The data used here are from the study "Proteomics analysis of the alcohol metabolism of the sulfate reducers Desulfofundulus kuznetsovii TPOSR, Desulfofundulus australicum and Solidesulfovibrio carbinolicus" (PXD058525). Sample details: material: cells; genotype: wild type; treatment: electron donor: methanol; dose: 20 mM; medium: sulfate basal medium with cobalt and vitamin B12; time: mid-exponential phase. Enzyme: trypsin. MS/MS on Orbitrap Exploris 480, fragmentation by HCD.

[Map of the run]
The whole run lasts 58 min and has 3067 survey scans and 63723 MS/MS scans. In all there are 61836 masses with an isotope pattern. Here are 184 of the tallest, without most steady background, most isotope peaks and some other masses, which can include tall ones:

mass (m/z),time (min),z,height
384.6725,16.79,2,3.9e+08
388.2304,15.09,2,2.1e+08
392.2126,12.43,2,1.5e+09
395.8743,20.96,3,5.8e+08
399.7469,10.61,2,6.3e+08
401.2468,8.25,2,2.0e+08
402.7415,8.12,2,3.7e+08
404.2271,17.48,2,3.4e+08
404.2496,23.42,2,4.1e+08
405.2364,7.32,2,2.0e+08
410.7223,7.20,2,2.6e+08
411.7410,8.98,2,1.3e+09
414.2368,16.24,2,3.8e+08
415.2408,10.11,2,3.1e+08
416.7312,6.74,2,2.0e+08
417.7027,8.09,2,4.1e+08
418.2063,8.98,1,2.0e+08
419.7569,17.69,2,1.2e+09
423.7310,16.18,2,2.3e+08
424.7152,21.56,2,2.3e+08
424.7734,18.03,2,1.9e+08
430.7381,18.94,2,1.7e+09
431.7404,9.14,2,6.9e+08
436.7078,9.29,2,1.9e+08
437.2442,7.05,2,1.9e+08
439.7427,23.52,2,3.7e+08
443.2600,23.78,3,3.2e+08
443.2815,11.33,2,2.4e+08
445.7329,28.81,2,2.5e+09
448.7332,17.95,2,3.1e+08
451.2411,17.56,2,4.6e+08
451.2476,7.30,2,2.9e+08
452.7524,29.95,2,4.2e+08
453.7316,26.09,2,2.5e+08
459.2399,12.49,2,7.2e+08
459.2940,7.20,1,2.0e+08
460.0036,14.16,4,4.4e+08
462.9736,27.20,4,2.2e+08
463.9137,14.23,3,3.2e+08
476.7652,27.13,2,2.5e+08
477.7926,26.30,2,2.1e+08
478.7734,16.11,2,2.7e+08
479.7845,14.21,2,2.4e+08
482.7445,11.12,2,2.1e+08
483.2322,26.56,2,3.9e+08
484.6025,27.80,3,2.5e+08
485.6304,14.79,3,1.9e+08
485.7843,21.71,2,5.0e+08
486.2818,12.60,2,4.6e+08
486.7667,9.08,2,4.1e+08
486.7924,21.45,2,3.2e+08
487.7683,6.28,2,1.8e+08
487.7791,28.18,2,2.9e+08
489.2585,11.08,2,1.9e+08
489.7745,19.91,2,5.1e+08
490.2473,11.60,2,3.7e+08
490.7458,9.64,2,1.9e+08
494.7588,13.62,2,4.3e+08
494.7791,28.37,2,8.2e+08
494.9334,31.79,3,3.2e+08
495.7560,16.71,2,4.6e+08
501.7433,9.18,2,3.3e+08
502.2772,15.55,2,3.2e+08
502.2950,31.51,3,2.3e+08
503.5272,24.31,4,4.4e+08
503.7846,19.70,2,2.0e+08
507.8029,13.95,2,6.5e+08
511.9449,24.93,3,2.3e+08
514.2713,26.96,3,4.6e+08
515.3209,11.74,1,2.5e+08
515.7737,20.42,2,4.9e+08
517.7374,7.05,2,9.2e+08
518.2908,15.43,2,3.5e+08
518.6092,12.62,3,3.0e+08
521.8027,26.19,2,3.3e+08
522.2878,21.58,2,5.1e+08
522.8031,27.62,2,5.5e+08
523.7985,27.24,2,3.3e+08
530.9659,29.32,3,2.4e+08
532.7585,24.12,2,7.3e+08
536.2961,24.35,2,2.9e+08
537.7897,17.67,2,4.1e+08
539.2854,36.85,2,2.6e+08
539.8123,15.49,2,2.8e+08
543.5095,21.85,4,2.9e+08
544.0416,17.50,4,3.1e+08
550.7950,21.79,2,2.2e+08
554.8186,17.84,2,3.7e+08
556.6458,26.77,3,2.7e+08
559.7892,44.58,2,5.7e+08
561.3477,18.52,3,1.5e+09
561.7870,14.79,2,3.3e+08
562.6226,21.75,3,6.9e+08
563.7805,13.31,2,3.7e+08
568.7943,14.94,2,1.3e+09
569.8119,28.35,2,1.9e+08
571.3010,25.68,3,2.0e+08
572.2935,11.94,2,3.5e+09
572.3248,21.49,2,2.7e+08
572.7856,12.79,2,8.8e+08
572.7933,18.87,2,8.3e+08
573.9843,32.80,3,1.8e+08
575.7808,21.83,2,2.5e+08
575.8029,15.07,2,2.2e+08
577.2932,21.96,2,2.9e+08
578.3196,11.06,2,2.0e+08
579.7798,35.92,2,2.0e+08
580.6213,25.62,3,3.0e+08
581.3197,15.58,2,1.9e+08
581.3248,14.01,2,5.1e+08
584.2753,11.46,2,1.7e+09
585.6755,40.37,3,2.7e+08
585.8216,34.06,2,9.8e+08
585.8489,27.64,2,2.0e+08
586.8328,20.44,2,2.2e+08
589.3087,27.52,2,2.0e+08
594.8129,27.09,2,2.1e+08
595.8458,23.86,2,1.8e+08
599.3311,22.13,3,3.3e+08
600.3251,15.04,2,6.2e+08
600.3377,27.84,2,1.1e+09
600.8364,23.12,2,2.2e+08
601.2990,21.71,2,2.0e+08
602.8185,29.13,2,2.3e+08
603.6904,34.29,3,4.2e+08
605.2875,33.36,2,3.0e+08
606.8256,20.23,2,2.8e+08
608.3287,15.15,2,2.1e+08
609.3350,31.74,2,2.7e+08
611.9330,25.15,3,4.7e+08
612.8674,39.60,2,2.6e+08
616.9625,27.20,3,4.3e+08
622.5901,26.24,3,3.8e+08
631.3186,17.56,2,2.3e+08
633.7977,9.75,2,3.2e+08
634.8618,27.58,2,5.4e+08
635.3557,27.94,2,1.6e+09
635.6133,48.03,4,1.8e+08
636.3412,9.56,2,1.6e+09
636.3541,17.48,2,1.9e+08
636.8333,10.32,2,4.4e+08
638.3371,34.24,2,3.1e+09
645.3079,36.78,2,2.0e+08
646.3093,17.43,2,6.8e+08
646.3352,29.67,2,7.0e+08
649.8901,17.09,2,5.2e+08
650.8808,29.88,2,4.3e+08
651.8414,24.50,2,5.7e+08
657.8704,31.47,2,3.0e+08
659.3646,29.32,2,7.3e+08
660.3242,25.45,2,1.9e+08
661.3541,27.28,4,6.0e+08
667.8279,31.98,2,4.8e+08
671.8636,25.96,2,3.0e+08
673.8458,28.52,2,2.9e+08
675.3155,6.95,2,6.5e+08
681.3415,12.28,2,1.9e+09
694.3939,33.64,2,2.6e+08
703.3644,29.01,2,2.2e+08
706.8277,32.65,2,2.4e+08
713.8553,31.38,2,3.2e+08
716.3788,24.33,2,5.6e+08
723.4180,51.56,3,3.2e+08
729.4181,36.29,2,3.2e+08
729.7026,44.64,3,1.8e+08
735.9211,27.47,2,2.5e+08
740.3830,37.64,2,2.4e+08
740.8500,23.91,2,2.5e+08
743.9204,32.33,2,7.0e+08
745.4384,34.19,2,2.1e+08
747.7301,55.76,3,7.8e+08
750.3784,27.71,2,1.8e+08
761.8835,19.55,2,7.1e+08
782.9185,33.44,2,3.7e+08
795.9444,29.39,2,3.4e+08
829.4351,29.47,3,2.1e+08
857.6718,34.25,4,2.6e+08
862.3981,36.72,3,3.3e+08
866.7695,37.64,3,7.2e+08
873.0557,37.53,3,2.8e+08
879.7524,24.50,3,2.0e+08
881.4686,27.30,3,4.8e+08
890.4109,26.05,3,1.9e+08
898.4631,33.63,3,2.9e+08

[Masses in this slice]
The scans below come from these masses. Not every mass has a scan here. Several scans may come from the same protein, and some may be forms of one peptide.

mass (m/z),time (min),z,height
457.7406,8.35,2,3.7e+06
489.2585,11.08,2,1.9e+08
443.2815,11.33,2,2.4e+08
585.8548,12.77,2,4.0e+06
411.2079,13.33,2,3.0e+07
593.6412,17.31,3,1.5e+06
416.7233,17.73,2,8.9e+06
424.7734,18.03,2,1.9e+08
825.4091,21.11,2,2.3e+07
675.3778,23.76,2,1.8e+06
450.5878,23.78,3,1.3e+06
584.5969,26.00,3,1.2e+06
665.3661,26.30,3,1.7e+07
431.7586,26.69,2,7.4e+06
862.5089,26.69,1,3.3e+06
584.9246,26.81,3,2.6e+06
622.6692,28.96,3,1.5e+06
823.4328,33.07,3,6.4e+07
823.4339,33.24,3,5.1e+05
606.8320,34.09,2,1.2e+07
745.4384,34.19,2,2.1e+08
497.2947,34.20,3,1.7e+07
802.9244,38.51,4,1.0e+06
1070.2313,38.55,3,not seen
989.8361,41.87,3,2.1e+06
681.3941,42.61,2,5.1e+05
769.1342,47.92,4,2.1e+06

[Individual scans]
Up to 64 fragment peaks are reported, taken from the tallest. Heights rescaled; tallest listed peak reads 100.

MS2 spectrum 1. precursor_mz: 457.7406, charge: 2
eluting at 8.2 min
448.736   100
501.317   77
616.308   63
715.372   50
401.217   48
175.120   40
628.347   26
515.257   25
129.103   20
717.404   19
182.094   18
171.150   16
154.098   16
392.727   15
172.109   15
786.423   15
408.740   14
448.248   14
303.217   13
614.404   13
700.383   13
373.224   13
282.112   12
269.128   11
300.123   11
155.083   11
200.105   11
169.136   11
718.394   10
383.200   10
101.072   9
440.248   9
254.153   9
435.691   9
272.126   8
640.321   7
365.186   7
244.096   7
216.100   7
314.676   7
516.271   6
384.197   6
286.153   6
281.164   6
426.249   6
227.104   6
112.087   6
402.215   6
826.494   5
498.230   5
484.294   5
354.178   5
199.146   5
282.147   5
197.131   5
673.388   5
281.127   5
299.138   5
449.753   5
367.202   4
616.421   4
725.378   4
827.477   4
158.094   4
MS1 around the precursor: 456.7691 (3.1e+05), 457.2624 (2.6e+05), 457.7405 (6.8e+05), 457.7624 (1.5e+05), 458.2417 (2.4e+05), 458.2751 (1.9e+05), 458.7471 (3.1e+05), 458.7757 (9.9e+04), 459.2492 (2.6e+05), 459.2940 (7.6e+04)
Potential peptides:
1. QAVTNPER	99%
Source protein: Chaperone protein DnaK (dnaK, A0A4P6HJ80, Solidesulfovibrio carbinolicus)
Explained peaks:
| m/z | ion |
|---|---|
| 101.072 | a_1 |
| 112.087 | imm(R-NH3) |
| 158.094 | y_1-NH3 |
| 172.109 | a_2 |
| 175.120 | y_1 |
| 182.094 | b_2-H2O |
| 200.105 | b_2 |
| 216.100 | internal TN |
| 227.104 | internal PE |
| 281.164 | b_3-H2O |
| 282.147 | b_3-NH3 |
| 286.153 | y_2-H2O |
| 383.200 | b_4-NH3 |
| 384.197 | y_3-NH3 |
| 401.217 | y_3 |
| 448.736 | parent-H2O^2 |
| 498.230 | y_4-NH3 |
| 515.257 | y_4 |
| 616.308 | y_5 |
| 715.372 | y_6 |
| 786.423 | y_7 |

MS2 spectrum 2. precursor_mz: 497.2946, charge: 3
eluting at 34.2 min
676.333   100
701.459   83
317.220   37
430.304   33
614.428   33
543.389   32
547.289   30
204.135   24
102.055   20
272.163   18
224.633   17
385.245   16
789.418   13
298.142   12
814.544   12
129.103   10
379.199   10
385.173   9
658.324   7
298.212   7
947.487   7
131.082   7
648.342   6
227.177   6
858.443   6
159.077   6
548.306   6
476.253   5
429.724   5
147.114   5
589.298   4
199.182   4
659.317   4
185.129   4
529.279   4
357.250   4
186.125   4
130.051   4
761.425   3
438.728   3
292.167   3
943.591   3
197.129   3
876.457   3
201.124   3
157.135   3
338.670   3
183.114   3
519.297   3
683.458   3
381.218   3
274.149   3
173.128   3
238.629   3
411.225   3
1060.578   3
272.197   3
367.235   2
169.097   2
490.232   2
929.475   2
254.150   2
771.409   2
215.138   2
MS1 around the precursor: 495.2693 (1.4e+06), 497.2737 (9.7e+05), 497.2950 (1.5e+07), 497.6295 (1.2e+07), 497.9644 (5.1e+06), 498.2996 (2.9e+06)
Potential peptides:
1. KYSPAEISAIILGK	99%
Source protein: Chaperone protein DnaK (dnaK, A0A4P6HJ80, Solidesulfovibrio carbinolicus)
Explained peaks:
| m/z | ion |
|---|---|
| 102.055 | imm(E) |
| 129.103 | y_1-H2O |
| 131.082 | internal SA-CO |
| 147.114 | y_1 |
| 157.135 | internal AI-CO |
| 159.077 | internal SA |
| 169.097 | internal PA |
| 173.128 | internal IS-CO |
| 183.114 | internal IS-H2O |
| 185.129 | internal AI |
| 186.125 | y_2-H2O |
| 199.182 | internal II-CO |
| 201.124 | internal IS |
| 204.135 | y_2 |
| 227.177 | internal II |
| 238.629 | b_4^2 |
| 254.150 | internal ISA-H2O |
| 272.163 | internal ISA |
| 272.197 | y_5^2 |
| 274.149 | b_5^2 |
| 292.167 | b_2 |
| 298.142 | internal PAE |
| 298.212 | internal AII |
| 317.220 | y_3 |
| 338.670 | b_6^2 |
| 379.199 | b_3 |
| 385.173 | internal SPAE |
| 385.245 | internal ISAI |
| 411.225 | internal PAEI |
| 429.724 | b_8-H2O^2 |
| 430.304 | y_4 |
| 438.728 | b_8^2 |
| 476.253 | b_4 |
| 519.297 | a_5 |
| 529.279 | b_5-H2O |
| 543.389 | y_5 |
| 547.289 | b_5 |
| 614.428 | y_6 |
| 648.342 | a_6 |
| 658.324 | b_6-H2O |
| 676.333 | b_6 |
| 701.459 | y_7 |
| 761.425 | a_7 |
| 771.409 | b_7-H2O |
| 789.418 | b_7 |
| 814.544 | y_8 |
| 858.443 | b_8-H2O |
| 876.457 | b_8 |
| 929.475 | b_9-H2O |
| 943.591 | y_9 |
| 947.487 | b_9 |
| 1060.578 | b_10 |

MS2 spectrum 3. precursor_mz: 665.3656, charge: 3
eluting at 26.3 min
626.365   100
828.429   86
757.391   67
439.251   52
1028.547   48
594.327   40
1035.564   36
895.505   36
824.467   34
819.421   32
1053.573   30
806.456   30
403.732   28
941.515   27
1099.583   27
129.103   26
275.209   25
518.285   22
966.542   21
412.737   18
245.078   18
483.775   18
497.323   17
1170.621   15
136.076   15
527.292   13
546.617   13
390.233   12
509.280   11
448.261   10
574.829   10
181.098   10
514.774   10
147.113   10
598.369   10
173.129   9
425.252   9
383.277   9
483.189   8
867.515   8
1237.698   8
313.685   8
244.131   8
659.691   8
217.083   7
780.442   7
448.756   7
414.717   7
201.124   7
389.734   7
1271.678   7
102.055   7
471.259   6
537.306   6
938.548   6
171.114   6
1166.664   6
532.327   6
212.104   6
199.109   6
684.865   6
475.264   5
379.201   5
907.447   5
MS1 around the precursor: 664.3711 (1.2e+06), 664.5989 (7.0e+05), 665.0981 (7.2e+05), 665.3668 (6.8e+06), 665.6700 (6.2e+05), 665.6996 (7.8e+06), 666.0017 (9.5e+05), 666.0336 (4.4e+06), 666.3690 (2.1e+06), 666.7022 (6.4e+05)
Potential peptides:
1. RIINEPTAASLAYGFDKK	99%
Source protein: Chaperone protein DnaK (dnaK, A0A4P6HJ80, Solidesulfovibrio carbinolicus)
Explained peaks:
| m/z | ion |
|---|---|
| 102.055 | imm(E) |
| 129.103 | y_1-H2O |
| 136.076 | imm(Y) |
| 147.113 | y_1 |
| 171.114 | internal PT-CO |
| 173.129 | internal SL-CO |
| 181.098 | internal PT-H2O |
| 199.109 | internal PT |
| 201.124 | internal SL |
| 244.131 | internal DK |
| 275.209 | y_2 |
| 313.685 | b_5^2 |
| 379.201 | y_6^2 |
| 383.277 | b_3 |
| 390.233 | y_3 |
| 403.732 | b_7-H2O^2 |
| 412.737 | b_7^2 |
| 414.717 | y_7^2 |
| 439.251 | b_8-H2O^2 |
| 448.261 | b_8^2 |
| 471.259 | y_8^2 |
| 475.264 | b_9-NH3^2 |
| 483.189 | internal YGFD |
| 483.775 | b_9^2 |
| 497.323 | b_4 |
| 514.774 | y_9^2 |
| 518.285 | b_10-H2O^2 |
| 527.292 | b_10^2 |
| 537.306 | y_4 |
| 574.829 | b_11-H2O^2 |
| 594.327 | y_5 |
| 598.369 | a_5 |
| 626.365 | b_5 |
| 659.691 | parent-NH3^3 |
| 684.865 | y_13^2 |
| 757.391 | y_6 |
| 806.456 | b_7-H2O |
| 824.467 | b_7 |
| 828.429 | y_7 |
| 895.505 | b_8 |
| 938.548 | a_9 |
| 941.515 | y_8 |
| 966.542 | b_9 |
| 1028.547 | y_9 |
| 1035.564 | b_10-H2O |
| 1053.573 | b_10 |
| 1099.583 | y_10 |
| 1166.664 | b_11 |
| 1170.621 | y_11 |
| 1237.698 | b_12 |
| 1271.678 | y_12 |

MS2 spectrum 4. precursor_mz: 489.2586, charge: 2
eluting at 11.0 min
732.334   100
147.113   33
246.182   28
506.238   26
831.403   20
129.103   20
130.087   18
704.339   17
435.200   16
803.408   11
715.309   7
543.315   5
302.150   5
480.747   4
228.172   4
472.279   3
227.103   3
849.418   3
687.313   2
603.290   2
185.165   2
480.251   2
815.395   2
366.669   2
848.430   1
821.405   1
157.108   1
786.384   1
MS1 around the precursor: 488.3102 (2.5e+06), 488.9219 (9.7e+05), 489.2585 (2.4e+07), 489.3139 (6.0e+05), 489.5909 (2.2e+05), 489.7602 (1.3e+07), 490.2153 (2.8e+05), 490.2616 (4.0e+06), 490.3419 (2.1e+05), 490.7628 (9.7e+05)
Potential peptides:
1. RYDAPEVK	99%
Source protein: Chaperone protein DnaK (dnaK, A0A4P6HJ80, Solidesulfovibrio carbinolicus)
Explained peaks:
| m/z | ion |
|---|---|
| 129.103 | y_1-H2O |
| 130.087 | y_1-NH3 |
| 147.113 | y_1 |
| 227.103 | internal PE |
| 228.172 | y_2-H2O |
| 246.182 | y_2 |
| 302.150 | b_5^2 |
| 366.669 | b_6^2 |
| 435.200 | b_3 |
| 472.279 | y_4 |
| 480.251 | parent-H2O^2 |
| 480.747 | parent-NH3^2 |
| 506.238 | b_4 |
| 543.315 | y_5 |
| 603.290 | b_5 |
| 704.339 | a_6 |
| 715.309 | b_6-NH3 |
| 732.334 | b_6 |
| 803.408 | a_7 |
| 821.405 | y_7 |
| 831.403 | b_7 |

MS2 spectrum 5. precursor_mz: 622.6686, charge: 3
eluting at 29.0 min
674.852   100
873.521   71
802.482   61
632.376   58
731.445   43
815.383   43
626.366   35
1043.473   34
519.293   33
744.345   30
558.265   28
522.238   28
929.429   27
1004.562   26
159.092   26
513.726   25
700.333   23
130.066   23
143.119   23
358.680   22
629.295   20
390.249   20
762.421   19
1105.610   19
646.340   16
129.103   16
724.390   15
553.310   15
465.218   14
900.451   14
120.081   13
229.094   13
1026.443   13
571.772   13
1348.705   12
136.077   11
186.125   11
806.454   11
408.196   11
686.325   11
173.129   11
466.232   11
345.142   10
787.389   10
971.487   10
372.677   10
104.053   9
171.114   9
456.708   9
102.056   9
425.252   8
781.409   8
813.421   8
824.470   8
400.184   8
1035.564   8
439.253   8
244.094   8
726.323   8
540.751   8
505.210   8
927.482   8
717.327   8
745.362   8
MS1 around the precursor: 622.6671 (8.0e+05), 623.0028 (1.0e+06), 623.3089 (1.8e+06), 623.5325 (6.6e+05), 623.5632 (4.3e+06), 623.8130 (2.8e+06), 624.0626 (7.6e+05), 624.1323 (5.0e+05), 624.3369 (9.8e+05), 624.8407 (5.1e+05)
Compared with scan 3, this peptide measures about 128.09 Da lighter. Shared peaks include scan 3's b_5 and b_7. Shifted by that mass: scan 3's y_5 to 466.232 (y_4 here), y_6 to 629.295 (y_5 here), y_7 to 700.333 (y_6 here), y_8 to 813.421 (y_7 here), y_9 to 900.451 (y_8 here).
Potential peptides:
1. RIINEPTAASLAYGFDK	90%
Source protein: Chaperone protein DnaK (dnaK, A0A4P6HJ80, Solidesulfovibrio carbinolicus)
Explained peaks:
| m/z | ion |
|---|---|
| 102.056 | imm(E) |
| 120.081 | imm(F) |
| 129.103 | y_1-H2O |
| 136.077 | imm(Y) |
| 439.253 | b_8-H2O^2 |
| 466.232 | y_4 |
| 626.366 | b_5 |
| 629.295 | y_5 |
| 700.333 | y_6 |
| 806.454 | b_7-H2O |
| 813.421 | y_7 |
| 824.470 | b_7 |
| 900.451 | y_8 |
| 971.487 | y_9 |
| 1035.564 | b_10-H2O |
Probable second peptide in the scan: TGRNEWANNVGGETMAAVIESRK, charge 4, m/z 623.31; its peaks: y_3 390.249, y_4 519.293, b_5 558.265, y_5 632.376, y_6 731.445, b_6 744.345, y_7 802.482, b_7 815.383, y_8 873.521, b_8 929.429, y_9 1004.562, b_9 1043.473, y_10 1105.610, y_13 1348.705

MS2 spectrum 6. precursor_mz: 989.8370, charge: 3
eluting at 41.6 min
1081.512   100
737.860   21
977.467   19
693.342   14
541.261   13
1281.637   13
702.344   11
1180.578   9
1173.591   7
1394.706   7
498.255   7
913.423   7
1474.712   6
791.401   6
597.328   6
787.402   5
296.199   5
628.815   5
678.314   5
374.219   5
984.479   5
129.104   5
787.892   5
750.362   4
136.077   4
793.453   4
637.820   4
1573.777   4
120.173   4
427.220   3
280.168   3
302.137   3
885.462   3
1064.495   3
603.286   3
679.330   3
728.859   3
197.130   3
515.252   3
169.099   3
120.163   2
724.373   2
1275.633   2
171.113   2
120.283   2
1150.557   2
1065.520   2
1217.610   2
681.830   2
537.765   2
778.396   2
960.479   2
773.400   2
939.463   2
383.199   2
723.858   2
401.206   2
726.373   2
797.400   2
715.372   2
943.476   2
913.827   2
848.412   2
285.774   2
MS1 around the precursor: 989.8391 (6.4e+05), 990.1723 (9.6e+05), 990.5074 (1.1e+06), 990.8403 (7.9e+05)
Potential peptides:
1. KDAEAYLGEPVTEAVITVPAYFNDAQR	99%
Source protein: Chaperone protein DnaK (dnaK, A0A4P6HJ80, Solidesulfovibrio carbinolicus)
Explained peaks:
| m/z | ion |
|---|---|
| 136.077 | imm(Y) |
| 169.099 | internal PA |
| 171.113 | internal LG |
| 197.130 | internal PV |
| 302.137 | internal TEA |
| 374.219 | y_3 |
| 383.199 | internal GEPV |
| 401.206 | internal VTEA |
| 427.220 | internal EPVT |
| 515.252 | b_5 |
| 537.765 | b_10^2 |
| 541.261 | y_9^2 |
| 597.328 | internal PVTEAV |
| 603.286 | y_5 |
| 628.815 | b_12-H2O^2 |
| 637.820 | b_12^2 |
| 678.314 | b_6 |
| 693.342 | b_13-H2O^2 |
| 702.344 | b_13^2 |
| 728.859 | b_14-H2O^2 |
| 737.860 | b_14^2 |
| 750.362 | y_6 |
| 773.400 | b_7-H2O |
| 778.396 | b_15-H2O^2 |
| 787.402 | b_15^2 |
| 791.401 | b_7 |
| 848.412 | b_8 |
| 885.462 | b_17-H2O^2 |
| 913.423 | y_7 |
| 977.467 | b_9 |
| 984.479 | y_8 |
| 1064.495 | y_9-NH3 |
| 1081.512 | y_9 |
| 1173.591 | b_11 |
| 1180.578 | y_10 |
| 1281.637 | y_11 |
| 1394.706 | y_12 |
| 1474.712 | b_14 |
| 1573.777 | b_15 |

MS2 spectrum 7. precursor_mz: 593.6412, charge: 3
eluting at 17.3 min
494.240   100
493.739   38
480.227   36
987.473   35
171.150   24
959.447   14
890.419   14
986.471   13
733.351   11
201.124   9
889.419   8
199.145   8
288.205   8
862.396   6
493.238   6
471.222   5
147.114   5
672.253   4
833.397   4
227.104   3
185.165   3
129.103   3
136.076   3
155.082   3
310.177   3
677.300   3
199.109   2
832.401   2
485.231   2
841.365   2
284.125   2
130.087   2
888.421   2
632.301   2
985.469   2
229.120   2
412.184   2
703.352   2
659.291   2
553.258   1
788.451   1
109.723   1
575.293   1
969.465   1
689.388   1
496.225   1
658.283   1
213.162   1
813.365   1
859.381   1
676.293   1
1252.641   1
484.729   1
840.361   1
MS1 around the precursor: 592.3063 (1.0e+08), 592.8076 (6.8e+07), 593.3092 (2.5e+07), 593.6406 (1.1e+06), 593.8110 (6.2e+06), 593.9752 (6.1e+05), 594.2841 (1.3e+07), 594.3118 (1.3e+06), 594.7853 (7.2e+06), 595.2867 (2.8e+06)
Potential peptides:
1. IVEGQGGDAYVEVEGKK selected as M+1	70%
2. anything else	30%
Source protein: Chaperone protein DnaK (dnaK, A0A4P6HJ80, Solidesulfovibrio carbinolicus), if the peptide is right
Explained peaks:
| m/z | ion |
|---|---|
| 129.103 | y_1-H2O |
| 130.087 | y_1-NH3 |
| 136.076 | imm(Y) |
| 147.114 | y_1 |
| 185.165 | a_2 |
| 213.162 | b_2 |
| 689.388 | y_6 |
| 788.451 | y_7 |

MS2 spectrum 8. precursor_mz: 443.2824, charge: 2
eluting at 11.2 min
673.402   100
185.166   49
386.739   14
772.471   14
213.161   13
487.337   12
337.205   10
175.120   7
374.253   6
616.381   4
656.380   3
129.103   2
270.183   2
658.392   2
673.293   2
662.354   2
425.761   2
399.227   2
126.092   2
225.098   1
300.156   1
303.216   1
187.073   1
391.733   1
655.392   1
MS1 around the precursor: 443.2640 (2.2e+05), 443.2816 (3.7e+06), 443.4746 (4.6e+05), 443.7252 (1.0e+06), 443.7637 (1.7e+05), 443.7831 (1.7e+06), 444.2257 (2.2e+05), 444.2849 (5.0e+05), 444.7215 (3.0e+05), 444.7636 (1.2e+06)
Potential peptides:
1. LVGEIAKR	99%
Source protein: Chaperone protein DnaK (dnaK, A0A4P6HJ80, Solidesulfovibrio carbinolicus)
Explained peaks:
| m/z | ion |
|---|---|
| 175.120 | y_1 |
| 185.166 | a_2 |
| 187.073 | internal GE |
| 213.161 | b_2 |
| 270.183 | b_3 |
| 300.156 | internal GEI |
| 303.216 | y_2 |
| 337.205 | y_6^2 |
| 374.253 | y_3 |
| 386.739 | y_7^2 |
| 399.227 | b_4 |
| 487.337 | y_4 |
| 616.381 | y_5 |
| 655.392 | y_6-H2O |
| 656.380 | y_6-NH3 |
| 673.402 | y_6 |
| 772.471 | y_7 |

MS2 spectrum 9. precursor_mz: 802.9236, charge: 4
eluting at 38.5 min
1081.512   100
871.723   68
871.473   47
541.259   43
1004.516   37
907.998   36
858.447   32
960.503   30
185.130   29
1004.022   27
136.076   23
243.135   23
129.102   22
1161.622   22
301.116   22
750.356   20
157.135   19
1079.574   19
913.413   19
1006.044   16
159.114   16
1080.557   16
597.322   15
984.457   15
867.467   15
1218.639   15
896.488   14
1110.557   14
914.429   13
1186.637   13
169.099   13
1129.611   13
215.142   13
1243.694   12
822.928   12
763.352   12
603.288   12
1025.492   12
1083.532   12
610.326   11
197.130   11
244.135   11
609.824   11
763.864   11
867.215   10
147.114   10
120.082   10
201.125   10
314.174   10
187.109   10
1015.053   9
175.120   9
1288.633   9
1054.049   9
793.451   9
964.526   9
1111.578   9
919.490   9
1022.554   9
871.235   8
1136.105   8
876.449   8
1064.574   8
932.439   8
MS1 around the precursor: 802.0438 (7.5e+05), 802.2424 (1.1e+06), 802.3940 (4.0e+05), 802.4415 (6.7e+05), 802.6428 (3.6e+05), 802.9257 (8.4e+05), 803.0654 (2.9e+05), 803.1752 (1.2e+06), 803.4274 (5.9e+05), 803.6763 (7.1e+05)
Against scan 6, this peptide measures about 241.18 Da heavier. Recurring here: scan 6's y_5, y_6, y_7, y_9 and y_9^2. Moved by the same mass, divided by the ion's charge: scan 6's b_6 to 919.490 (b_8 here), b_9 to 1218.639 (b_11 here), b_13^2 to 822.928 (b_15^2 here), b_14^2 to 858.447 (b_16^2 here), b_15^2 to 907.998 (b_17^2 here).
Potential peptides:
1. LKKDAEAYLGEPVTEAVITVPAYFNDAQR	90%
Source protein: Chaperone protein DnaK (dnaK, A0A4P6HJ80, Solidesulfovibrio carbinolicus)
Explained peaks:
| m/z | ion |
|---|---|
| 120.082 | imm(F) |
| 136.076 | imm(Y) |
| 175.120 | y_1 |
| 301.116 | internal NDA |
| 541.259 | y_9^2 |
| 597.322 | internal PVTEAV |
| 603.288 | y_5 |
| 609.824 | b_11^2 |
| 610.326 | b_11^2 iso1 |
| 750.356 | y_6 |
| 822.928 | b_15^2 |
| 858.447 | b_16^2 |
| 907.998 | b_17^2 |
| 913.413 | y_7 |
| 919.490 | b_8 |
| 964.526 | b_18^2 |
| 984.457 | y_8 |
| 1006.044 | b_19-H2O^2 |
| 1015.053 | b_19^2 |
| 1064.574 | b_20^2 |
| 1081.512 | y_9 |
| 1218.639 | b_11 |

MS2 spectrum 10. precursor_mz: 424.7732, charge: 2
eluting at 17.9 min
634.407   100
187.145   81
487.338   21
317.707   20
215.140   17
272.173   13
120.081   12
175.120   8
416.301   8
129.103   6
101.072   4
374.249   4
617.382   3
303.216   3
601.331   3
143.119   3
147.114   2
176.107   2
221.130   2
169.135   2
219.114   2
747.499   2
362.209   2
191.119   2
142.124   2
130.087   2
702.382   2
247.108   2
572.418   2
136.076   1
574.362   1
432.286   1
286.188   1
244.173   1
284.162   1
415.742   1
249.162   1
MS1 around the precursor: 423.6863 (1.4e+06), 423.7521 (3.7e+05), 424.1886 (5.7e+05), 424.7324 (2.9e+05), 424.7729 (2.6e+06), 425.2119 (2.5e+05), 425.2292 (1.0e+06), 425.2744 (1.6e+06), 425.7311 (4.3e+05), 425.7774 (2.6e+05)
Potential peptides:
1. TIFAIKR	99%
Source protein: Chaperone protein DnaK (dnaK, A0A4P6HJ80, Solidesulfovibrio carbinolicus)
Explained peaks:
| m/z | ion |
|---|---|
| 120.081 | imm(F) |
| 175.120 | y_1 |
| 187.145 | a_2 |
| 191.119 | internal FA-CO |
| 215.140 | b_2 |
| 219.114 | internal FA |
| 244.173 | y_4^2 |
| 286.188 | y_2-NH3 |
| 303.216 | y_2 |
| 317.707 | y_5^2 |
| 362.209 | b_3 |
| 374.249 | y_6^2 |
| 416.301 | y_3 |
| 487.338 | y_4 |
| 617.382 | y_5-NH3 |
| 634.407 | y_5 |
| 747.499 | y_6 |

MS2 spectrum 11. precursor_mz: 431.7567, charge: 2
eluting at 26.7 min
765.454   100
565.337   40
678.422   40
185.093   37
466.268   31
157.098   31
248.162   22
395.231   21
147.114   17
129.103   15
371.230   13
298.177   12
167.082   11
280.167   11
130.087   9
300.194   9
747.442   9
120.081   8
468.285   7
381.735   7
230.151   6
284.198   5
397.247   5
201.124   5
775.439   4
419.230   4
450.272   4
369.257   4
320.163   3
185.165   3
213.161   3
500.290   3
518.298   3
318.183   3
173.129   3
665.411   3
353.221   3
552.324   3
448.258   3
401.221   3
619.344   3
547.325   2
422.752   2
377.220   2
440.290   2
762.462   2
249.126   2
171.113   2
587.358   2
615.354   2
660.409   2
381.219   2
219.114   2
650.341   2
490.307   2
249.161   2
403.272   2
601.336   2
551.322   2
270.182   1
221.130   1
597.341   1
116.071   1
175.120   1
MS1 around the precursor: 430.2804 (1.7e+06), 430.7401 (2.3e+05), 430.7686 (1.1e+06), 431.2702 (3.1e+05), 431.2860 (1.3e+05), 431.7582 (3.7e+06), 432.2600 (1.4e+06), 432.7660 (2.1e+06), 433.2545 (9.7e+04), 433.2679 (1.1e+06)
Potential peptides:
1. PSIVAFTK	99%
Source protein: Chaperone protein DnaK (dnaK, A0A4P6HJ80, Solidesulfovibrio carbinolicus)
Explained peaks:
| m/z | ion |
|---|---|
| 120.081 | imm(F) |
| 129.103 | y_1-H2O |
| 130.087 | y_1-NH3 |
| 147.114 | y_1 |
| 157.098 | a_2 |
| 167.082 | b_2-H2O |
| 171.113 | internal VA |
| 173.129 | internal SI-CO |
| 185.093 | b_2 |
| 185.165 | internal IV-CO |
| 201.124 | internal SI |
| 213.161 | internal IV |
| 219.114 | internal AF |
| 221.130 | internal FT-CO |
| 230.151 | y_2-H2O |
| 248.162 | y_2 |
| 249.126 | internal FT |
| 270.182 | a_3 |
| 280.167 | b_3-H2O |
| 284.198 | internal IVA |
| 298.177 | b_3 |
| 300.194 | internal SIV |
| 318.183 | internal VAF |
| 320.163 | internal AFT |
| 371.230 | internal SIVA |
| 377.220 | y_3-H2O |
| 395.231 | y_3 |
| 397.247 | b_4 |
| 419.230 | internal VAFT |
| 422.752 | parent-H2O^2 |
| 440.290 | a_5 |
| 448.258 | y_4-H2O |
| 450.272 | b_5-H2O |
| 466.268 | y_4 |
| 468.285 | b_5 |
| 547.325 | y_5-H2O |
| 565.337 | y_5 |
| 587.358 | a_6 |
| 597.341 | b_6-H2O |
| 615.354 | b_6 |
| 660.409 | y_6-H2O |
| 678.422 | y_6 |
| 747.442 | y_7-H2O |
| 765.454 | y_7 |

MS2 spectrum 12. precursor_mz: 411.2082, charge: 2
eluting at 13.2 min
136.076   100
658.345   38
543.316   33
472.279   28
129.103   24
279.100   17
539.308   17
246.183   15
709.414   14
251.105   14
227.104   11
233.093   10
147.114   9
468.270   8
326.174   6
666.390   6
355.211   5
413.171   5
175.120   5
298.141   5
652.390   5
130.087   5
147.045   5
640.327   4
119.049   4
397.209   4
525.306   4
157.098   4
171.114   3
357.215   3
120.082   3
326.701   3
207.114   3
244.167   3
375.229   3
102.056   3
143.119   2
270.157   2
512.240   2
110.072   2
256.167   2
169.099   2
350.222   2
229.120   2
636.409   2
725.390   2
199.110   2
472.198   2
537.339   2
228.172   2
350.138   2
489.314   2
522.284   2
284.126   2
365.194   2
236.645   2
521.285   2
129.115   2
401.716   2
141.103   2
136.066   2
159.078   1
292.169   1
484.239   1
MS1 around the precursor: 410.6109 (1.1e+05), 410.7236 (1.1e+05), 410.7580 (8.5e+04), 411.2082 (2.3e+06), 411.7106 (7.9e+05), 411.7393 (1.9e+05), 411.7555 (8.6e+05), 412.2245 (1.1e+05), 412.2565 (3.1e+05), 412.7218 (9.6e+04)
Relative to scan 4, the neutral mass is about 156.10 Da lighter. The peaks in common include that scan's y_1, y_2, y_4 and y_5. Shifted by that mass: scan 4's b_3 to 279.100 (b_2 here), b_4 to 350.138 (b_3 here).
Potential peptides:
1. YDAPEVK	99%
Source protein: Chaperone protein DnaK (dnaK, A0A4P6HJ80, Solidesulfovibrio carbinolicus)
Explained peaks:
| m/z | ion |
|---|---|
| 102.056 | imm(E) |
| 129.103 | y_1-H2O |
| 130.087 | y_1-NH3 |
| 136.076 | imm(Y) |
| 141.103 | internal AP-CO |
| 147.114 | y_1 |
| 169.099 | internal AP |
| 199.110 | internal PE-CO |
| 227.104 | internal PE |
| 228.172 | y_2-H2O |
| 229.120 | internal EV |
| 236.645 | y_4^2 |
| 246.183 | y_2 |
| 251.105 | a_2 |
| 279.100 | b_2 |
| 284.126 | internal DAP |
| 298.141 | internal APE |
| 326.174 | internal PEV |
| 350.138 | b_3 |
| 357.215 | y_3-H2O |
| 375.229 | y_3 |
| 397.209 | internal APEV |
| 413.171 | internal DAPE |
| 472.279 | y_4 |
| 525.306 | y_5-H2O |
| 543.316 | y_5 |
| 640.327 | y_6-H2O |
| 658.345 | y_6 |

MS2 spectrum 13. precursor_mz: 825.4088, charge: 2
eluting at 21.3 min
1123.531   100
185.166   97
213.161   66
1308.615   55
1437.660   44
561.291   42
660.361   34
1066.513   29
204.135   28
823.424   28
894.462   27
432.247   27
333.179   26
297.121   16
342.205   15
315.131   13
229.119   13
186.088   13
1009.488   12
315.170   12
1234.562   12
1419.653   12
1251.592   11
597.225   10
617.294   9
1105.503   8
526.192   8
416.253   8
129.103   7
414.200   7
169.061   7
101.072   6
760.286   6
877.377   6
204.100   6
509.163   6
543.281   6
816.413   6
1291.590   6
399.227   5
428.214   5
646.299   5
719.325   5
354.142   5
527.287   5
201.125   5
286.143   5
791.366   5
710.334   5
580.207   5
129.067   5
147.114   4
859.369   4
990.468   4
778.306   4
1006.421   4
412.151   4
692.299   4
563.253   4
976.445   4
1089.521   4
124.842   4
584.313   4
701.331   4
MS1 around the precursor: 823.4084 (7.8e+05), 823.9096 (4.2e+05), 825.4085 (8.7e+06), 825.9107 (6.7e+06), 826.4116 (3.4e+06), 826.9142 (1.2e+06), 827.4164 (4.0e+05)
Potential peptides:
1. IVEGQGGDAYVEVEGK	99%
Source protein: Chaperone protein DnaK (dnaK, A0A4P6HJ80, Solidesulfovibrio carbinolicus)
Explained peaks:
| m/z | ion |
|---|---|
| 101.072 | imm(Q) |
| 129.103 | y_1-H2O |
| 147.114 | y_1 |
| 185.166 | a_2 |
| 186.088 | internal GQ |
| 201.125 | internal VE-CO |
| 204.135 | y_2 |
| 213.161 | b_2 |
| 229.119 | internal VE |
| 286.143 | internal VEG |
| 297.121 | internal EGQ-H2O |
| 315.131 | internal EGQ |
| 315.170 | y_3-H2O |
| 333.179 | y_3 |
| 342.205 | b_3 |
| 399.227 | b_4 |
| 414.200 | internal VEGQ |
| 432.247 | y_4 |
| 527.287 | b_5 |
| 543.281 | y_5-H2O |
| 561.291 | y_5 |
| 584.313 | b_6 |
| 617.294 | y_12-H2O^2 |
| 646.299 | y_13-NH3^2 |
| 660.361 | y_6 |
| 710.334 | y_14-H2O^2 |
| 719.325 | y_14^2 |
| 823.424 | y_7 |
| 894.462 | y_8 |
| 1009.488 | y_9 |
| 1066.513 | y_10 |
| 1089.521 | b_11 |
| 1123.531 | y_11 |
| 1234.562 | y_12-NH3 |
| 1251.592 | y_12 |
| 1291.590 | y_13-NH3 |
| 1308.615 | y_13 |
| 1419.653 | y_14-H2O |
| 1437.660 | y_14 |

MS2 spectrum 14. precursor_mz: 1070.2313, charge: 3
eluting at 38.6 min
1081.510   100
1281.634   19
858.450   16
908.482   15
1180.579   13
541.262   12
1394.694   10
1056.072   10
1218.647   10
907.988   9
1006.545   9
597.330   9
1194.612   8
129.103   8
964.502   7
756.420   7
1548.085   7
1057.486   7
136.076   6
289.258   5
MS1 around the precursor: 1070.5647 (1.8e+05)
Same neutral mass as scan 9, at another charge and at about the same time. Shared peaks include that scan's b_11, b_16^2, b_17^2, y_9 and y_9^2.
Potential peptides:
1. LKKDAEAYLGEPVTEAVITVPAYFNDAQR	90%
Source protein: Chaperone protein DnaK (dnaK, A0A4P6HJ80, Solidesulfovibrio carbinolicus)
Explained peaks:
| m/z | ion |
|---|---|
| 136.076 | imm(Y) |
| 541.262 | y_9^2 |
| 597.330 | internal PVTEAV |
| 756.420 | b_7 |
| 858.450 | b_16^2 |
| 907.988 | b_17^2 |
| 908.482 | b_17^2 iso1 |
| 1006.545 | b_19-NH3^2 |
| 1056.072 | b_20-NH3^2 |
| 1081.510 | y_9 |
| 1180.579 | y_10 |
| 1218.647 | b_11 |
| 1281.634 | y_11 |
| 1394.694 | y_12 |

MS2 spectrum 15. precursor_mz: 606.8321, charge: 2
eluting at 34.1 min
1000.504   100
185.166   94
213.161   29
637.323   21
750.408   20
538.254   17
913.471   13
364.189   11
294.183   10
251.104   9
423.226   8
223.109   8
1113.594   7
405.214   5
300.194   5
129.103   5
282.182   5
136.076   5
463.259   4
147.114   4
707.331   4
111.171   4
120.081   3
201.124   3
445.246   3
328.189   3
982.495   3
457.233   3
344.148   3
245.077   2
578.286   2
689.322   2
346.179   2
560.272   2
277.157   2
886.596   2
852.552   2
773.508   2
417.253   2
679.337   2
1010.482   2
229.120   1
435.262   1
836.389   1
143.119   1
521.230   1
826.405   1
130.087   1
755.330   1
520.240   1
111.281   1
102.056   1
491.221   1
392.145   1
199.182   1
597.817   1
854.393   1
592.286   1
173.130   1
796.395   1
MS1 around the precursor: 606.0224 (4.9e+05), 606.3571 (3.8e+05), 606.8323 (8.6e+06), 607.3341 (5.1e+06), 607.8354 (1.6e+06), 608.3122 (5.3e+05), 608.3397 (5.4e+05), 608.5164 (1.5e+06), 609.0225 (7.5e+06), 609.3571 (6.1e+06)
Potential peptides:
1. VISYLVDEFK	99%
Source protein: Chaperone protein DnaK (dnaK, A0A4P6HJ80, Solidesulfovibrio carbinolicus)
Explained peaks:
| m/z | ion |
|---|---|
| 102.056 | imm(E) |
| 120.081 | imm(F) |
| 129.103 | y_1-H2O |
| 130.087 | y_1-NH3 |
| 136.076 | imm(Y) |
| 147.114 | y_1 |
| 173.130 | internal IS-CO |
| 185.166 | a_2 |
| 201.124 | internal IS |
| 213.161 | b_2 |
| 223.109 | internal SY-CO |
| 245.077 | internal DE |
| 251.104 | internal SY |
| 277.157 | y_2-NH3 |
| 282.182 | b_3-H2O |
| 294.183 | y_2 |
| 300.194 | b_3 |
| 328.189 | internal LVD |
| 344.148 | internal VDE |
| 346.179 | internal ISY-H2O |
| 364.189 | internal ISY |
| 392.145 | internal DEF |
| 405.214 | y_3-H2O |
| 423.226 | y_3 |
| 435.262 | a_4 |
| 445.246 | b_4-H2O |
| 457.233 | internal LVDE |
| 463.259 | b_4 |
| 520.240 | y_4-H2O |
| 521.230 | y_4-NH3 |
| 538.254 | y_4 |
| 637.323 | y_5 |
| 750.408 | y_6 |
| 913.471 | y_7 |
| 982.495 | y_8-H2O |
| 1000.504 | y_8 |
| 1113.594 | y_9 |

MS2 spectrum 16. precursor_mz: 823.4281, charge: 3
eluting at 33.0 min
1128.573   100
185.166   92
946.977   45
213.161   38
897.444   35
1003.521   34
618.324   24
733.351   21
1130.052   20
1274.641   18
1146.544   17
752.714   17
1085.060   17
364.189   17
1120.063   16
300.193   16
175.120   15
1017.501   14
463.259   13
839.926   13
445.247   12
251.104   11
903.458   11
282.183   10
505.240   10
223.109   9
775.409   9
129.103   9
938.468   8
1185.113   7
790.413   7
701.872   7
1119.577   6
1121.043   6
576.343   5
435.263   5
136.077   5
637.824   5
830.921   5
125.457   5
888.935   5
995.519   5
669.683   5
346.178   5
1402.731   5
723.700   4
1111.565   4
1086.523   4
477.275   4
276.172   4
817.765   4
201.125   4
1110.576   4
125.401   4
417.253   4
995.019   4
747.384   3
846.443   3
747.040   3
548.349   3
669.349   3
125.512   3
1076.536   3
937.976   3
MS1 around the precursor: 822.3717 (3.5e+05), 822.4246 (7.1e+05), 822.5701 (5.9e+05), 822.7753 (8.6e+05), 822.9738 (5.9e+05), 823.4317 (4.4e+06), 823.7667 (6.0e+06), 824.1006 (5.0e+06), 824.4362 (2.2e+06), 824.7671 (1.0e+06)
Against scan 15, this peptide measures about 1255.61 Da heavier. Recurring here: scan 15's b_2, b_3 and b_4. Shifted by that mass: scan 15's y_1 to 1402.731 (y_12 here).
Potential peptides:
1. VISYLVDEFKKENGIDLSQDR	99%
Source protein: Chaperone protein DnaK (dnaK, A0A4P6HJ80, Solidesulfovibrio carbinolicus)
Explained peaks:
| m/z | ion |
|---|---|
| 136.077 | imm(Y) |
| 175.120 | y_1 |
| 185.166 | a_2 |
| 201.125 | internal IS |
| 213.161 | b_2 |
| 223.109 | internal SY-CO |
| 251.104 | internal SY |
| 276.172 | internal FK |
| 282.183 | b_3-H2O |
| 300.193 | b_3 |
| 346.178 | internal ISY-H2O |
| 364.189 | internal ISY |
| 435.263 | a_4 |
| 445.247 | b_4-H2O |
| 463.259 | b_4 |
| 477.275 | internal ISYL |
| 505.240 | y_4 |
| 548.349 | a_5 |
| 576.343 | b_5 |
| 618.324 | y_5 |
| 637.824 | y_11^2 |
| 701.872 | y_12^2 |
| 723.700 | y_18^3 |
| 733.351 | y_6 |
| 752.714 | y_19^3 |
| 775.409 | y_13^2 |
| 790.413 | y_20^3 |
| 830.921 | y_14-H2O^2 |
| 839.926 | y_14^2 |
| 846.443 | y_7 |
| 888.935 | y_15-NH3^2 |
| 897.444 | y_15^2 |
| 903.458 | y_8 |
| 937.976 | y_16-H2O^2 |
| 938.468 | y_16-NH3^2 |
| 946.977 | y_16^2 |
| 1003.521 | y_17^2 |
| 1017.501 | y_9 |
| 1076.536 | y_18-NH3^2 |
| 1085.060 | y_18^2 |
| 1120.063 | y_19-NH3^2 |
| 1128.573 | y_19^2 |
| 1146.544 | y_10 |
| 1185.113 | y_20^2 |
| 1274.641 | y_11 |
| 1402.731 | y_12 |

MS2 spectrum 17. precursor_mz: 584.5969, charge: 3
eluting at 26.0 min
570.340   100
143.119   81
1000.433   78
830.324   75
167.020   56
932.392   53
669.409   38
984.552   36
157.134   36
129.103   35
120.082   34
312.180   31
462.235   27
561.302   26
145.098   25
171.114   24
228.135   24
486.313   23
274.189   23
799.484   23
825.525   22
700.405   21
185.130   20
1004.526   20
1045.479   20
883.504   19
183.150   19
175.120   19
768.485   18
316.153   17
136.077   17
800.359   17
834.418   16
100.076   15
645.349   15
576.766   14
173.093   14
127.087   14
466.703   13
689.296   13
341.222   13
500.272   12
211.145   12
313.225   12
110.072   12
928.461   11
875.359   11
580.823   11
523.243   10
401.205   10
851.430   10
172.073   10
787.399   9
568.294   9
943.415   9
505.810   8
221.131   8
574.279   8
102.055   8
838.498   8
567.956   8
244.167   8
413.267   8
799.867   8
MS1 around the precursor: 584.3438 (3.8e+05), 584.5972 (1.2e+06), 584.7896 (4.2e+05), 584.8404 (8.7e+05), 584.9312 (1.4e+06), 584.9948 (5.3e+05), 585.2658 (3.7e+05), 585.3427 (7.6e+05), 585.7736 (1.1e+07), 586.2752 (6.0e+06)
Potential peptides:
1. ATNGDTFLGGEDFDHR	99%
Source protein: Chaperone protein DnaK (dnaK, A0A4P6HJ80, Solidesulfovibrio carbinolicus)
Explained peaks:
| m/z | ion |
|---|---|
| 102.055 | imm(E) |
| 110.072 | imm(H) |
| 120.082 | imm(F) |
| 145.098 | a_2 |
| 173.093 | b_2 |
| 175.120 | y_1 |
| 312.180 | y_2 |
| 466.703 | y_8^2 |
| 523.243 | y_9^2 |
| 574.279 | y_4 |
| 689.296 | y_5 |
| 875.359 | y_7 |
| 932.392 | y_8 |
| 1045.479 | y_9 |
Probable second peptide in the scan: AITDVVPGQIR, charge 2, m/z 584.84; its peaks: b_2 185.130, b_4 401.205, b_5 500.272, y_5 570.340, y_6 669.409, y_8 883.504, y_9 984.552

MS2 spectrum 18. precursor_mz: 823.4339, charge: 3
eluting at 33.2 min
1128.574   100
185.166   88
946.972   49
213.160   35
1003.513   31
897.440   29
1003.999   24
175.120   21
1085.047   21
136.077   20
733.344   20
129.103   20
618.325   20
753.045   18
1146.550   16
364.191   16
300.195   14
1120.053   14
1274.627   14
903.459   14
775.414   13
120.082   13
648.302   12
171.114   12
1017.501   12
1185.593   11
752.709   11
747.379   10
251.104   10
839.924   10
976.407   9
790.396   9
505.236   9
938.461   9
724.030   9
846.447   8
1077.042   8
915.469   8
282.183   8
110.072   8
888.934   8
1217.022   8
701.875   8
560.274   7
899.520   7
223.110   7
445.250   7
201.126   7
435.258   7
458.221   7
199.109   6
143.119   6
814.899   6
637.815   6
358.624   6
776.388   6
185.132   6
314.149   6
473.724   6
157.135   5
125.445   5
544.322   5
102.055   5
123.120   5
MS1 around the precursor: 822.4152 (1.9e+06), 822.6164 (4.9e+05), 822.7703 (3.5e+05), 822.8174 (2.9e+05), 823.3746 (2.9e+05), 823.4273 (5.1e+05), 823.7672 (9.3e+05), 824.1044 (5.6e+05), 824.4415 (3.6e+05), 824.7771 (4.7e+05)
The same precursor as scan 16 and at about the same time. The peaks in common include that scan's y_13^2, y_14^2, y_15^2, y_16^2, y_17^2, y_18^2, y_19^2 and y_19^3.
Potential peptides:
1. VISYLVDEFKKENGIDLSQDR	99%
Source protein: Chaperone protein DnaK (dnaK, A0A4P6HJ80, Solidesulfovibrio carbinolicus)
Explained peaks:
| m/z | ion |
|---|---|
| 102.055 | imm(E) |
| 120.082 | imm(F) |
| 136.077 | imm(Y) |
| 143.119 | internal GI-CO |
| 171.114 | internal GI |
| 175.120 | y_1 |
| 185.166 | a_2 |
| 201.126 | internal IS |
| 213.160 | b_2 |
| 223.110 | internal SY-CO |
| 251.104 | internal SY |
| 282.183 | b_3-H2O |
| 300.195 | b_3 |
| 445.250 | b_4-H2O |
| 505.236 | y_4 |
| 618.325 | y_5 |
| 637.815 | y_11^2 |
| 701.875 | y_12^2 |
| 733.344 | y_6 |
| 752.709 | y_19^3 |
| 753.045 | y_19^3 iso1 |
| 775.414 | y_13^2 |
| 839.924 | y_14^2 |
| 846.447 | y_7 |
| 888.934 | y_15-NH3^2 |
| 897.440 | y_15^2 |
| 903.459 | y_8 |
| 938.461 | y_16-NH3^2 |
| 946.972 | y_16^2 |
| 1003.513 | y_17^2 |
| 1017.501 | y_9 |
| 1085.047 | y_18^2 |
| 1120.053 | y_19-NH3^2 |
| 1128.574 | y_19^2 |
| 1146.550 | y_10 |
| 1274.627 | y_11 |

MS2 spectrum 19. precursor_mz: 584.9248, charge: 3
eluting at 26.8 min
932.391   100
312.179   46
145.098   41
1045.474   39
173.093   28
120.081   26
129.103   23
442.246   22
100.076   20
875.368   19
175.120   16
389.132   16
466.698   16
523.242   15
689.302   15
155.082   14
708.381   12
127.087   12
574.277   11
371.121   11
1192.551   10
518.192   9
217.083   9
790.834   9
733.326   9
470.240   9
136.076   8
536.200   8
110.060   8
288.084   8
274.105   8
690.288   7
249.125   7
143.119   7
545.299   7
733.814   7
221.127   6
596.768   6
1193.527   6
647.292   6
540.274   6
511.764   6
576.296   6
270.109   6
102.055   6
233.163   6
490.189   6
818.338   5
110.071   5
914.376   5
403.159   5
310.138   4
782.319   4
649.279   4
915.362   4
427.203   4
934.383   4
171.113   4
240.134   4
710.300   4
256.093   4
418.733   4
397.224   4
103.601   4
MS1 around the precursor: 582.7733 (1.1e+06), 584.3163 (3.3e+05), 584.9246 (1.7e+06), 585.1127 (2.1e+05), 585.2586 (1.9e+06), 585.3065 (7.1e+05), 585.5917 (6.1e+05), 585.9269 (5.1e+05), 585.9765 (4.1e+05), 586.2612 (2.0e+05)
Relative to scan 17, the neutral mass is about 0.98 Da heavier. Recurring here: that scan's y_2, y_4, y_5, y_7, y_8, y_8^2, y_9 and y_9^2.
Potential peptides:
1. ATN(+0.98)GDTFLGGEDFDHR	90%
Source protein: Chaperone protein DnaK (dnaK, A0A4P6HJ80, Solidesulfovibrio carbinolicus)
Explained peaks:
| m/z | ion |
|---|---|
| 102.055 | imm(E) |
| 110.071 | imm(H) |
| 120.081 | imm(F) |
| 143.119 | internal LG-CO |
| 145.098 | a_2 |
| 155.082 | b_2-H2O |
| 171.113 | internal LG |
| 173.093 | b_2 |
| 175.120 | y_1 |
| 217.083 | internal TN(+0.98) |
| 221.127 | internal TF-CO |
| 249.125 | internal TF |
| 256.093 | internal TN(+0.98)G-H2O |
| 270.109 | b_3-H2O |
| 274.105 | internal TN(+0.98)G |
| 288.084 | internal N(+0.98)GD |
| 312.179 | y_2 |
| 389.132 | internal TN(+0.98)GD |
| 427.203 | y_3 |
| 466.698 | y_8^2 |
| 523.242 | y_9^2 |
| 574.277 | y_4 |
| 596.768 | y_10^2 |
| 647.292 | y_11^2 |
| 689.302 | y_5 |
| 733.326 | y_13^2 |
| 782.319 | y_14-NH3^2 |
| 790.834 | y_14^2 |
| 818.338 | y_6 |
| 875.368 | y_7 |
| 914.376 | y_8-H2O |
| 915.362 | y_8-NH3 |
| 932.391 | y_8 |
| 1045.474 | y_9 |
| 1192.551 | y_10 |

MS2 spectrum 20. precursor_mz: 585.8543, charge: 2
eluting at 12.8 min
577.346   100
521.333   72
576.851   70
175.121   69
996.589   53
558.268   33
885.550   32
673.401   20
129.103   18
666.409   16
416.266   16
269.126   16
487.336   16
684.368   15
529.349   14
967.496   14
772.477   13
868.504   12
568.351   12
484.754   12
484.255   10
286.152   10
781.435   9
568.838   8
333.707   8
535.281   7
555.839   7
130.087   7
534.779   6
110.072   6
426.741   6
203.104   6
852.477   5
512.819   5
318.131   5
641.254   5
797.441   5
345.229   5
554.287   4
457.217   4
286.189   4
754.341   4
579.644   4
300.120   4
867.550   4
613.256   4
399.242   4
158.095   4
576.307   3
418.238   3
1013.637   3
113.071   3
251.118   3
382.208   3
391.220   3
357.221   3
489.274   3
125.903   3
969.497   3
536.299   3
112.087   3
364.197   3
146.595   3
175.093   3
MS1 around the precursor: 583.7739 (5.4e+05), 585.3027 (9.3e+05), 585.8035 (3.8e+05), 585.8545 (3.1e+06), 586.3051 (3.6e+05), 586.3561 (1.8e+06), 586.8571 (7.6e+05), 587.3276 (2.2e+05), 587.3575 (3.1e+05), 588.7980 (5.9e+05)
Relative to scan 8, this peptide measures about 285.14 Da heavier. Recurring here: scan 8's y_1, y_4, y_6 and y_7. Shifted by that mass: scan 8's b_4 to 684.368 (b_6 here).
Potential peptides:
1. ERLVGEIAKR	99%
Source protein: Chaperone protein DnaK (dnaK, A0A4P6HJ80, Solidesulfovibrio carbinolicus)
Explained peaks:
| m/z | ion |
|---|---|
| 112.087 | imm(R-NH3) |
| 158.095 | y_1-NH3 |
| 175.121 | y_1 |
| 269.126 | b_2-NH3 |
| 286.152 | b_2 |
| 286.189 | y_2-NH3 |
| 357.221 | y_3-NH3 |
| 382.208 | b_3-NH3 |
| 399.242 | b_3 |
| 487.336 | y_4 |
| 512.819 | y_9-NH3^2 |
| 521.333 | y_9^2 |
| 576.851 | parent-H2O^2 |
| 577.346 | parent-NH3^2 |
| 673.401 | y_6 |
| 684.368 | b_6 |
| 772.477 | y_7 |
| 797.441 | b_7 |
| 867.550 | y_8-H2O |
| 868.504 | b_8 |
| 885.550 | y_8 |
| 996.589 | b_9 |
Probable second peptide in the scan: TTDADHIAAVR, charge 2, m/z 585.30; its peaks: b_2 203.104, b_3 318.131, y_4 416.266, y_5 529.349, b_6 641.254, y_6 666.409, b_7 754.341, y_7 781.435, y_8 852.477, y_9 967.496

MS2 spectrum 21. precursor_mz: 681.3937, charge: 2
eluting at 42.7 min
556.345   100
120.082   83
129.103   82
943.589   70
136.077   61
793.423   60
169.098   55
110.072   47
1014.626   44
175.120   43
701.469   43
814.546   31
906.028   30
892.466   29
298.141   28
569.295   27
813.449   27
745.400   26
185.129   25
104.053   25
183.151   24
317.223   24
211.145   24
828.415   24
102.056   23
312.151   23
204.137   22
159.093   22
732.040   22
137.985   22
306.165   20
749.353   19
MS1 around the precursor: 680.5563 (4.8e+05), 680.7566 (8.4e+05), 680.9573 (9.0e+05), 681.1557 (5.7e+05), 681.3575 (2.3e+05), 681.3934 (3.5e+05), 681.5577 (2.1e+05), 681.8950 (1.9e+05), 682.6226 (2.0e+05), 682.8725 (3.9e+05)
Relative to scan 2, the neutral mass is about 128.09 Da lighter. Shared peaks include scan 2's y_2, y_3, y_7, y_8 and y_9.
Potential peptides:
1. YSPAEISAIILGK	99%
Source protein: Chaperone protein DnaK (dnaK, A0A4P6HJ80, Solidesulfovibrio carbinolicus)
Explained peaks:
| m/z | ion |
|---|---|
| 102.056 | imm(E) |
| 129.103 | y_1-H2O |
| 136.077 | imm(Y) |
| 204.137 | y_2 |
| 298.141 | internal PAE |
| 317.223 | y_3 |
| 556.345 | y_11^2 |
| 569.295 | internal PAEISA |
| 701.469 | y_7 |
| 814.546 | y_8 |
| 943.589 | y_9 |
| 1014.626 | y_10 |

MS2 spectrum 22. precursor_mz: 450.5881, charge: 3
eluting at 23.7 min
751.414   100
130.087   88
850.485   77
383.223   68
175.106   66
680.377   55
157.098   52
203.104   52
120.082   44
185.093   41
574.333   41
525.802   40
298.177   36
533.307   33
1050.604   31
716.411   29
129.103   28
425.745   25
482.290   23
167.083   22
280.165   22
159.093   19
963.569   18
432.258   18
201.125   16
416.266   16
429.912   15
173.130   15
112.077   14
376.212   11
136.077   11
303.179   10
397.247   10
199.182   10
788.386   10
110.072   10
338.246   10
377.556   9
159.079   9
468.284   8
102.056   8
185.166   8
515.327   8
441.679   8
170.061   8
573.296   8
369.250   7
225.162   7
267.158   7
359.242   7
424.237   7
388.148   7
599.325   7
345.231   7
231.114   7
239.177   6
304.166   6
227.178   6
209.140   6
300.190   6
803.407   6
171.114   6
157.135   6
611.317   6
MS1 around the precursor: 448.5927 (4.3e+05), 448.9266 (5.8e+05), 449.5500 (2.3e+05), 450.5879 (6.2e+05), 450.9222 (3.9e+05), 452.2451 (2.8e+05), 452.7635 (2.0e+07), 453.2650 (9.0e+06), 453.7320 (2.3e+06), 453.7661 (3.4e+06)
Potential peptides:
1. TTPSIVAFTKER	99%
Source protein: Chaperone protein DnaK (dnaK, A0A4P6HJ80, Solidesulfovibrio carbinolicus)
Explained peaks:
| m/z | ion |
|---|---|
| 102.056 | imm(E) |
| 120.082 | imm(F) |
| 171.114 | internal VA |
| 173.130 | internal SI-CO |
| 175.106 | a_2 |
| 185.093 | b_2-H2O |
| 201.125 | internal SI |
| 203.104 | b_2 |
| 267.158 | y_4^2 |
| 298.177 | internal PSI |
| 304.166 | y_2 |
| 376.212 | y_6^2 |
| 383.223 | y_10^3 |
| 397.247 | internal PSIV |
| 425.745 | y_7^2 |
| 432.258 | y_3 |
| 468.284 | internal PSIVA |
| 482.290 | y_8^2 |
| 525.802 | y_9^2 |
| 533.307 | y_4 |
| 574.333 | y_10^2 |
| 680.377 | y_5 |
| 751.414 | y_6 |
| 850.485 | y_7 |
| 963.569 | y_8 |
| 1050.604 | y_9 |

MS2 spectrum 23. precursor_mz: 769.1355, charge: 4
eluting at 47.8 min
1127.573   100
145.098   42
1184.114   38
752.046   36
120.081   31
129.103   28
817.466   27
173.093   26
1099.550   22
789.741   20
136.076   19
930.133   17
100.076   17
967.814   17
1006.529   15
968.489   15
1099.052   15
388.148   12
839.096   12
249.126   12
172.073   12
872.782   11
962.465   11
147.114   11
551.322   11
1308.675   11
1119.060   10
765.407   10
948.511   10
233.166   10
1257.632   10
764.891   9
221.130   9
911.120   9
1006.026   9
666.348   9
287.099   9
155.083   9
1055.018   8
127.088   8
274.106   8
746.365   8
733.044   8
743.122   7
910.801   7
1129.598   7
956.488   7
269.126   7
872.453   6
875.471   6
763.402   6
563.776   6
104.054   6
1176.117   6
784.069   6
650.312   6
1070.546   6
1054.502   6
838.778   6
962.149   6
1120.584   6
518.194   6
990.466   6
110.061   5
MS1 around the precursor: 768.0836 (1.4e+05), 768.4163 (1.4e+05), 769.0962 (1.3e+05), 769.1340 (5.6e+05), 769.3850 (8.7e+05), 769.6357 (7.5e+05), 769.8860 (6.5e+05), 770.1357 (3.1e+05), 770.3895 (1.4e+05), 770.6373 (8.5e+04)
Relative to scan 17, the neutral mass is about 1321.74 Da heavier. The peaks in common include scan 17's b_2. Shifted by that mass, divided by the ion's charge: scan 17's y_8^2 to 1127.573 (y_19^2 here), y_9^2 to 1184.114 (y_20^2 here).
Potential peptides:
1. ATNGDTFLGGEDFDHRVISYLVDEFKK	99%
Source protein: Chaperone protein DnaK (dnaK, A0A4P6HJ80, Solidesulfovibrio carbinolicus)
Explained peaks:
| m/z | ion |
|---|---|
| 120.081 | imm(F) |
| 129.103 | y_1-H2O |
| 136.076 | imm(Y) |
| 145.098 | a_2 |
| 147.114 | y_1 |
| 155.083 | b_2-H2O |
| 172.073 | internal NG |
| 173.093 | b_2 |
| 221.130 | internal TF-CO |
| 249.126 | internal TF |
| 269.126 | b_3-H2O |
| 274.106 | internal GDT |
| 287.099 | internal NGD |
| 388.148 | internal TNGD |
| 551.322 | y_4 |
| 666.348 | y_5 |
| 733.044 | y_18^3 |
| 752.046 | y_19^3 |
| 764.891 | parent-NH3^4 |
| 765.407 | y_6 |
| 789.741 | y_20^3 |
| 817.466 | y_13^2 |
| 838.778 | y_21^3 |
| 872.453 | y_22^3 |
| 872.782 | y_22^3 iso1 |
| 910.801 | y_23^3 |
| 948.511 | y_15^2 |
| 967.814 | y_25^3 |
| 1006.026 | y_16^2 |
| 1006.529 | y_16^2 iso1 |
| 1070.546 | y_17^2 |
| 1099.052 | y_18^2 |
| 1099.550 | y_18^2 iso1 |
| 1119.060 | y_19-NH3^2 |
| 1127.573 | y_19^2 |
| 1184.114 | y_20^2 |
| 1257.632 | y_21^2 |

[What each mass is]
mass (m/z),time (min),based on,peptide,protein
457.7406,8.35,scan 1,QAVTNPER,dnaK
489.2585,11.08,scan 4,RYDAPEVK,dnaK
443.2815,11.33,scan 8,LVGEIAKR,dnaK
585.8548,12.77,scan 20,ERLVGEIAKR,dnaK
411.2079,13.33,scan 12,YDAPEVK,dnaK
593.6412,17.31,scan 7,IVEGQGGDAYVEVEGKK selected as M+1 (uncertain),"dnaK, if the peptide is right"
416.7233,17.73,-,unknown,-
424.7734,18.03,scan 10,TIFAIKR,dnaK
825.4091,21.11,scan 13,IVEGQGGDAYVEVEGK,dnaK
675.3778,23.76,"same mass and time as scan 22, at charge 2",TTPSIVAFTKER,dnaK
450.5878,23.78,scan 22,TTPSIVAFTKER,dnaK
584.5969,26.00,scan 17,ATNGDTFLGGEDFDHR,dnaK
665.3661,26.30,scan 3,RIINEPTAASLAYGFDKK,dnaK
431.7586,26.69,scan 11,PSIVAFTK,dnaK
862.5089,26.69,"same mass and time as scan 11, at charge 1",PSIVAFTK,dnaK
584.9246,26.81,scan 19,ATN(+0.98)GDTFLGGEDFDHR,dnaK
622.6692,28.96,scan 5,RIINEPTAASLAYGFDK,dnaK
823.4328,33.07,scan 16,VISYLVDEFKKENGIDLSQDR,dnaK
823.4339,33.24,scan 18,VISYLVDEFKKENGIDLSQDR,dnaK
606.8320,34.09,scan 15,VISYLVDEFK,dnaK
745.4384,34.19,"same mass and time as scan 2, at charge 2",KYSPAEISAIILGK,dnaK
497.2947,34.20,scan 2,KYSPAEISAIILGK,dnaK
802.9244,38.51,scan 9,LKKDAEAYLGEPVTEAVITVPAYFNDAQR,dnaK
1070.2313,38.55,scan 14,LKKDAEAYLGEPVTEAVITVPAYFNDAQR,dnaK
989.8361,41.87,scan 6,KDAEAYLGEPVTEAVITVPAYFNDAQR,dnaK
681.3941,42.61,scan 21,YSPAEISAIILGK,dnaK
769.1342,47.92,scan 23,ATNGDTFLGGEDFDHRVISYLVDEFKK,dnaK

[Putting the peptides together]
- Scans 1, 2, 3, 4, 5, 6, 8, 9, 10, 11, 12, 13, 14, 15, 16, 17, 18, 19, 20, 21, 22 and 23: 19 peptides of Chaperone protein DnaK (dnaK, A0A4P6HJ80, Solidesulfovibrio carbinolicus). These scans cover residues 35-69, 74-81, 91-149, 165-182 and 213-249 of its 637 residues. Scan 7 may belong here too.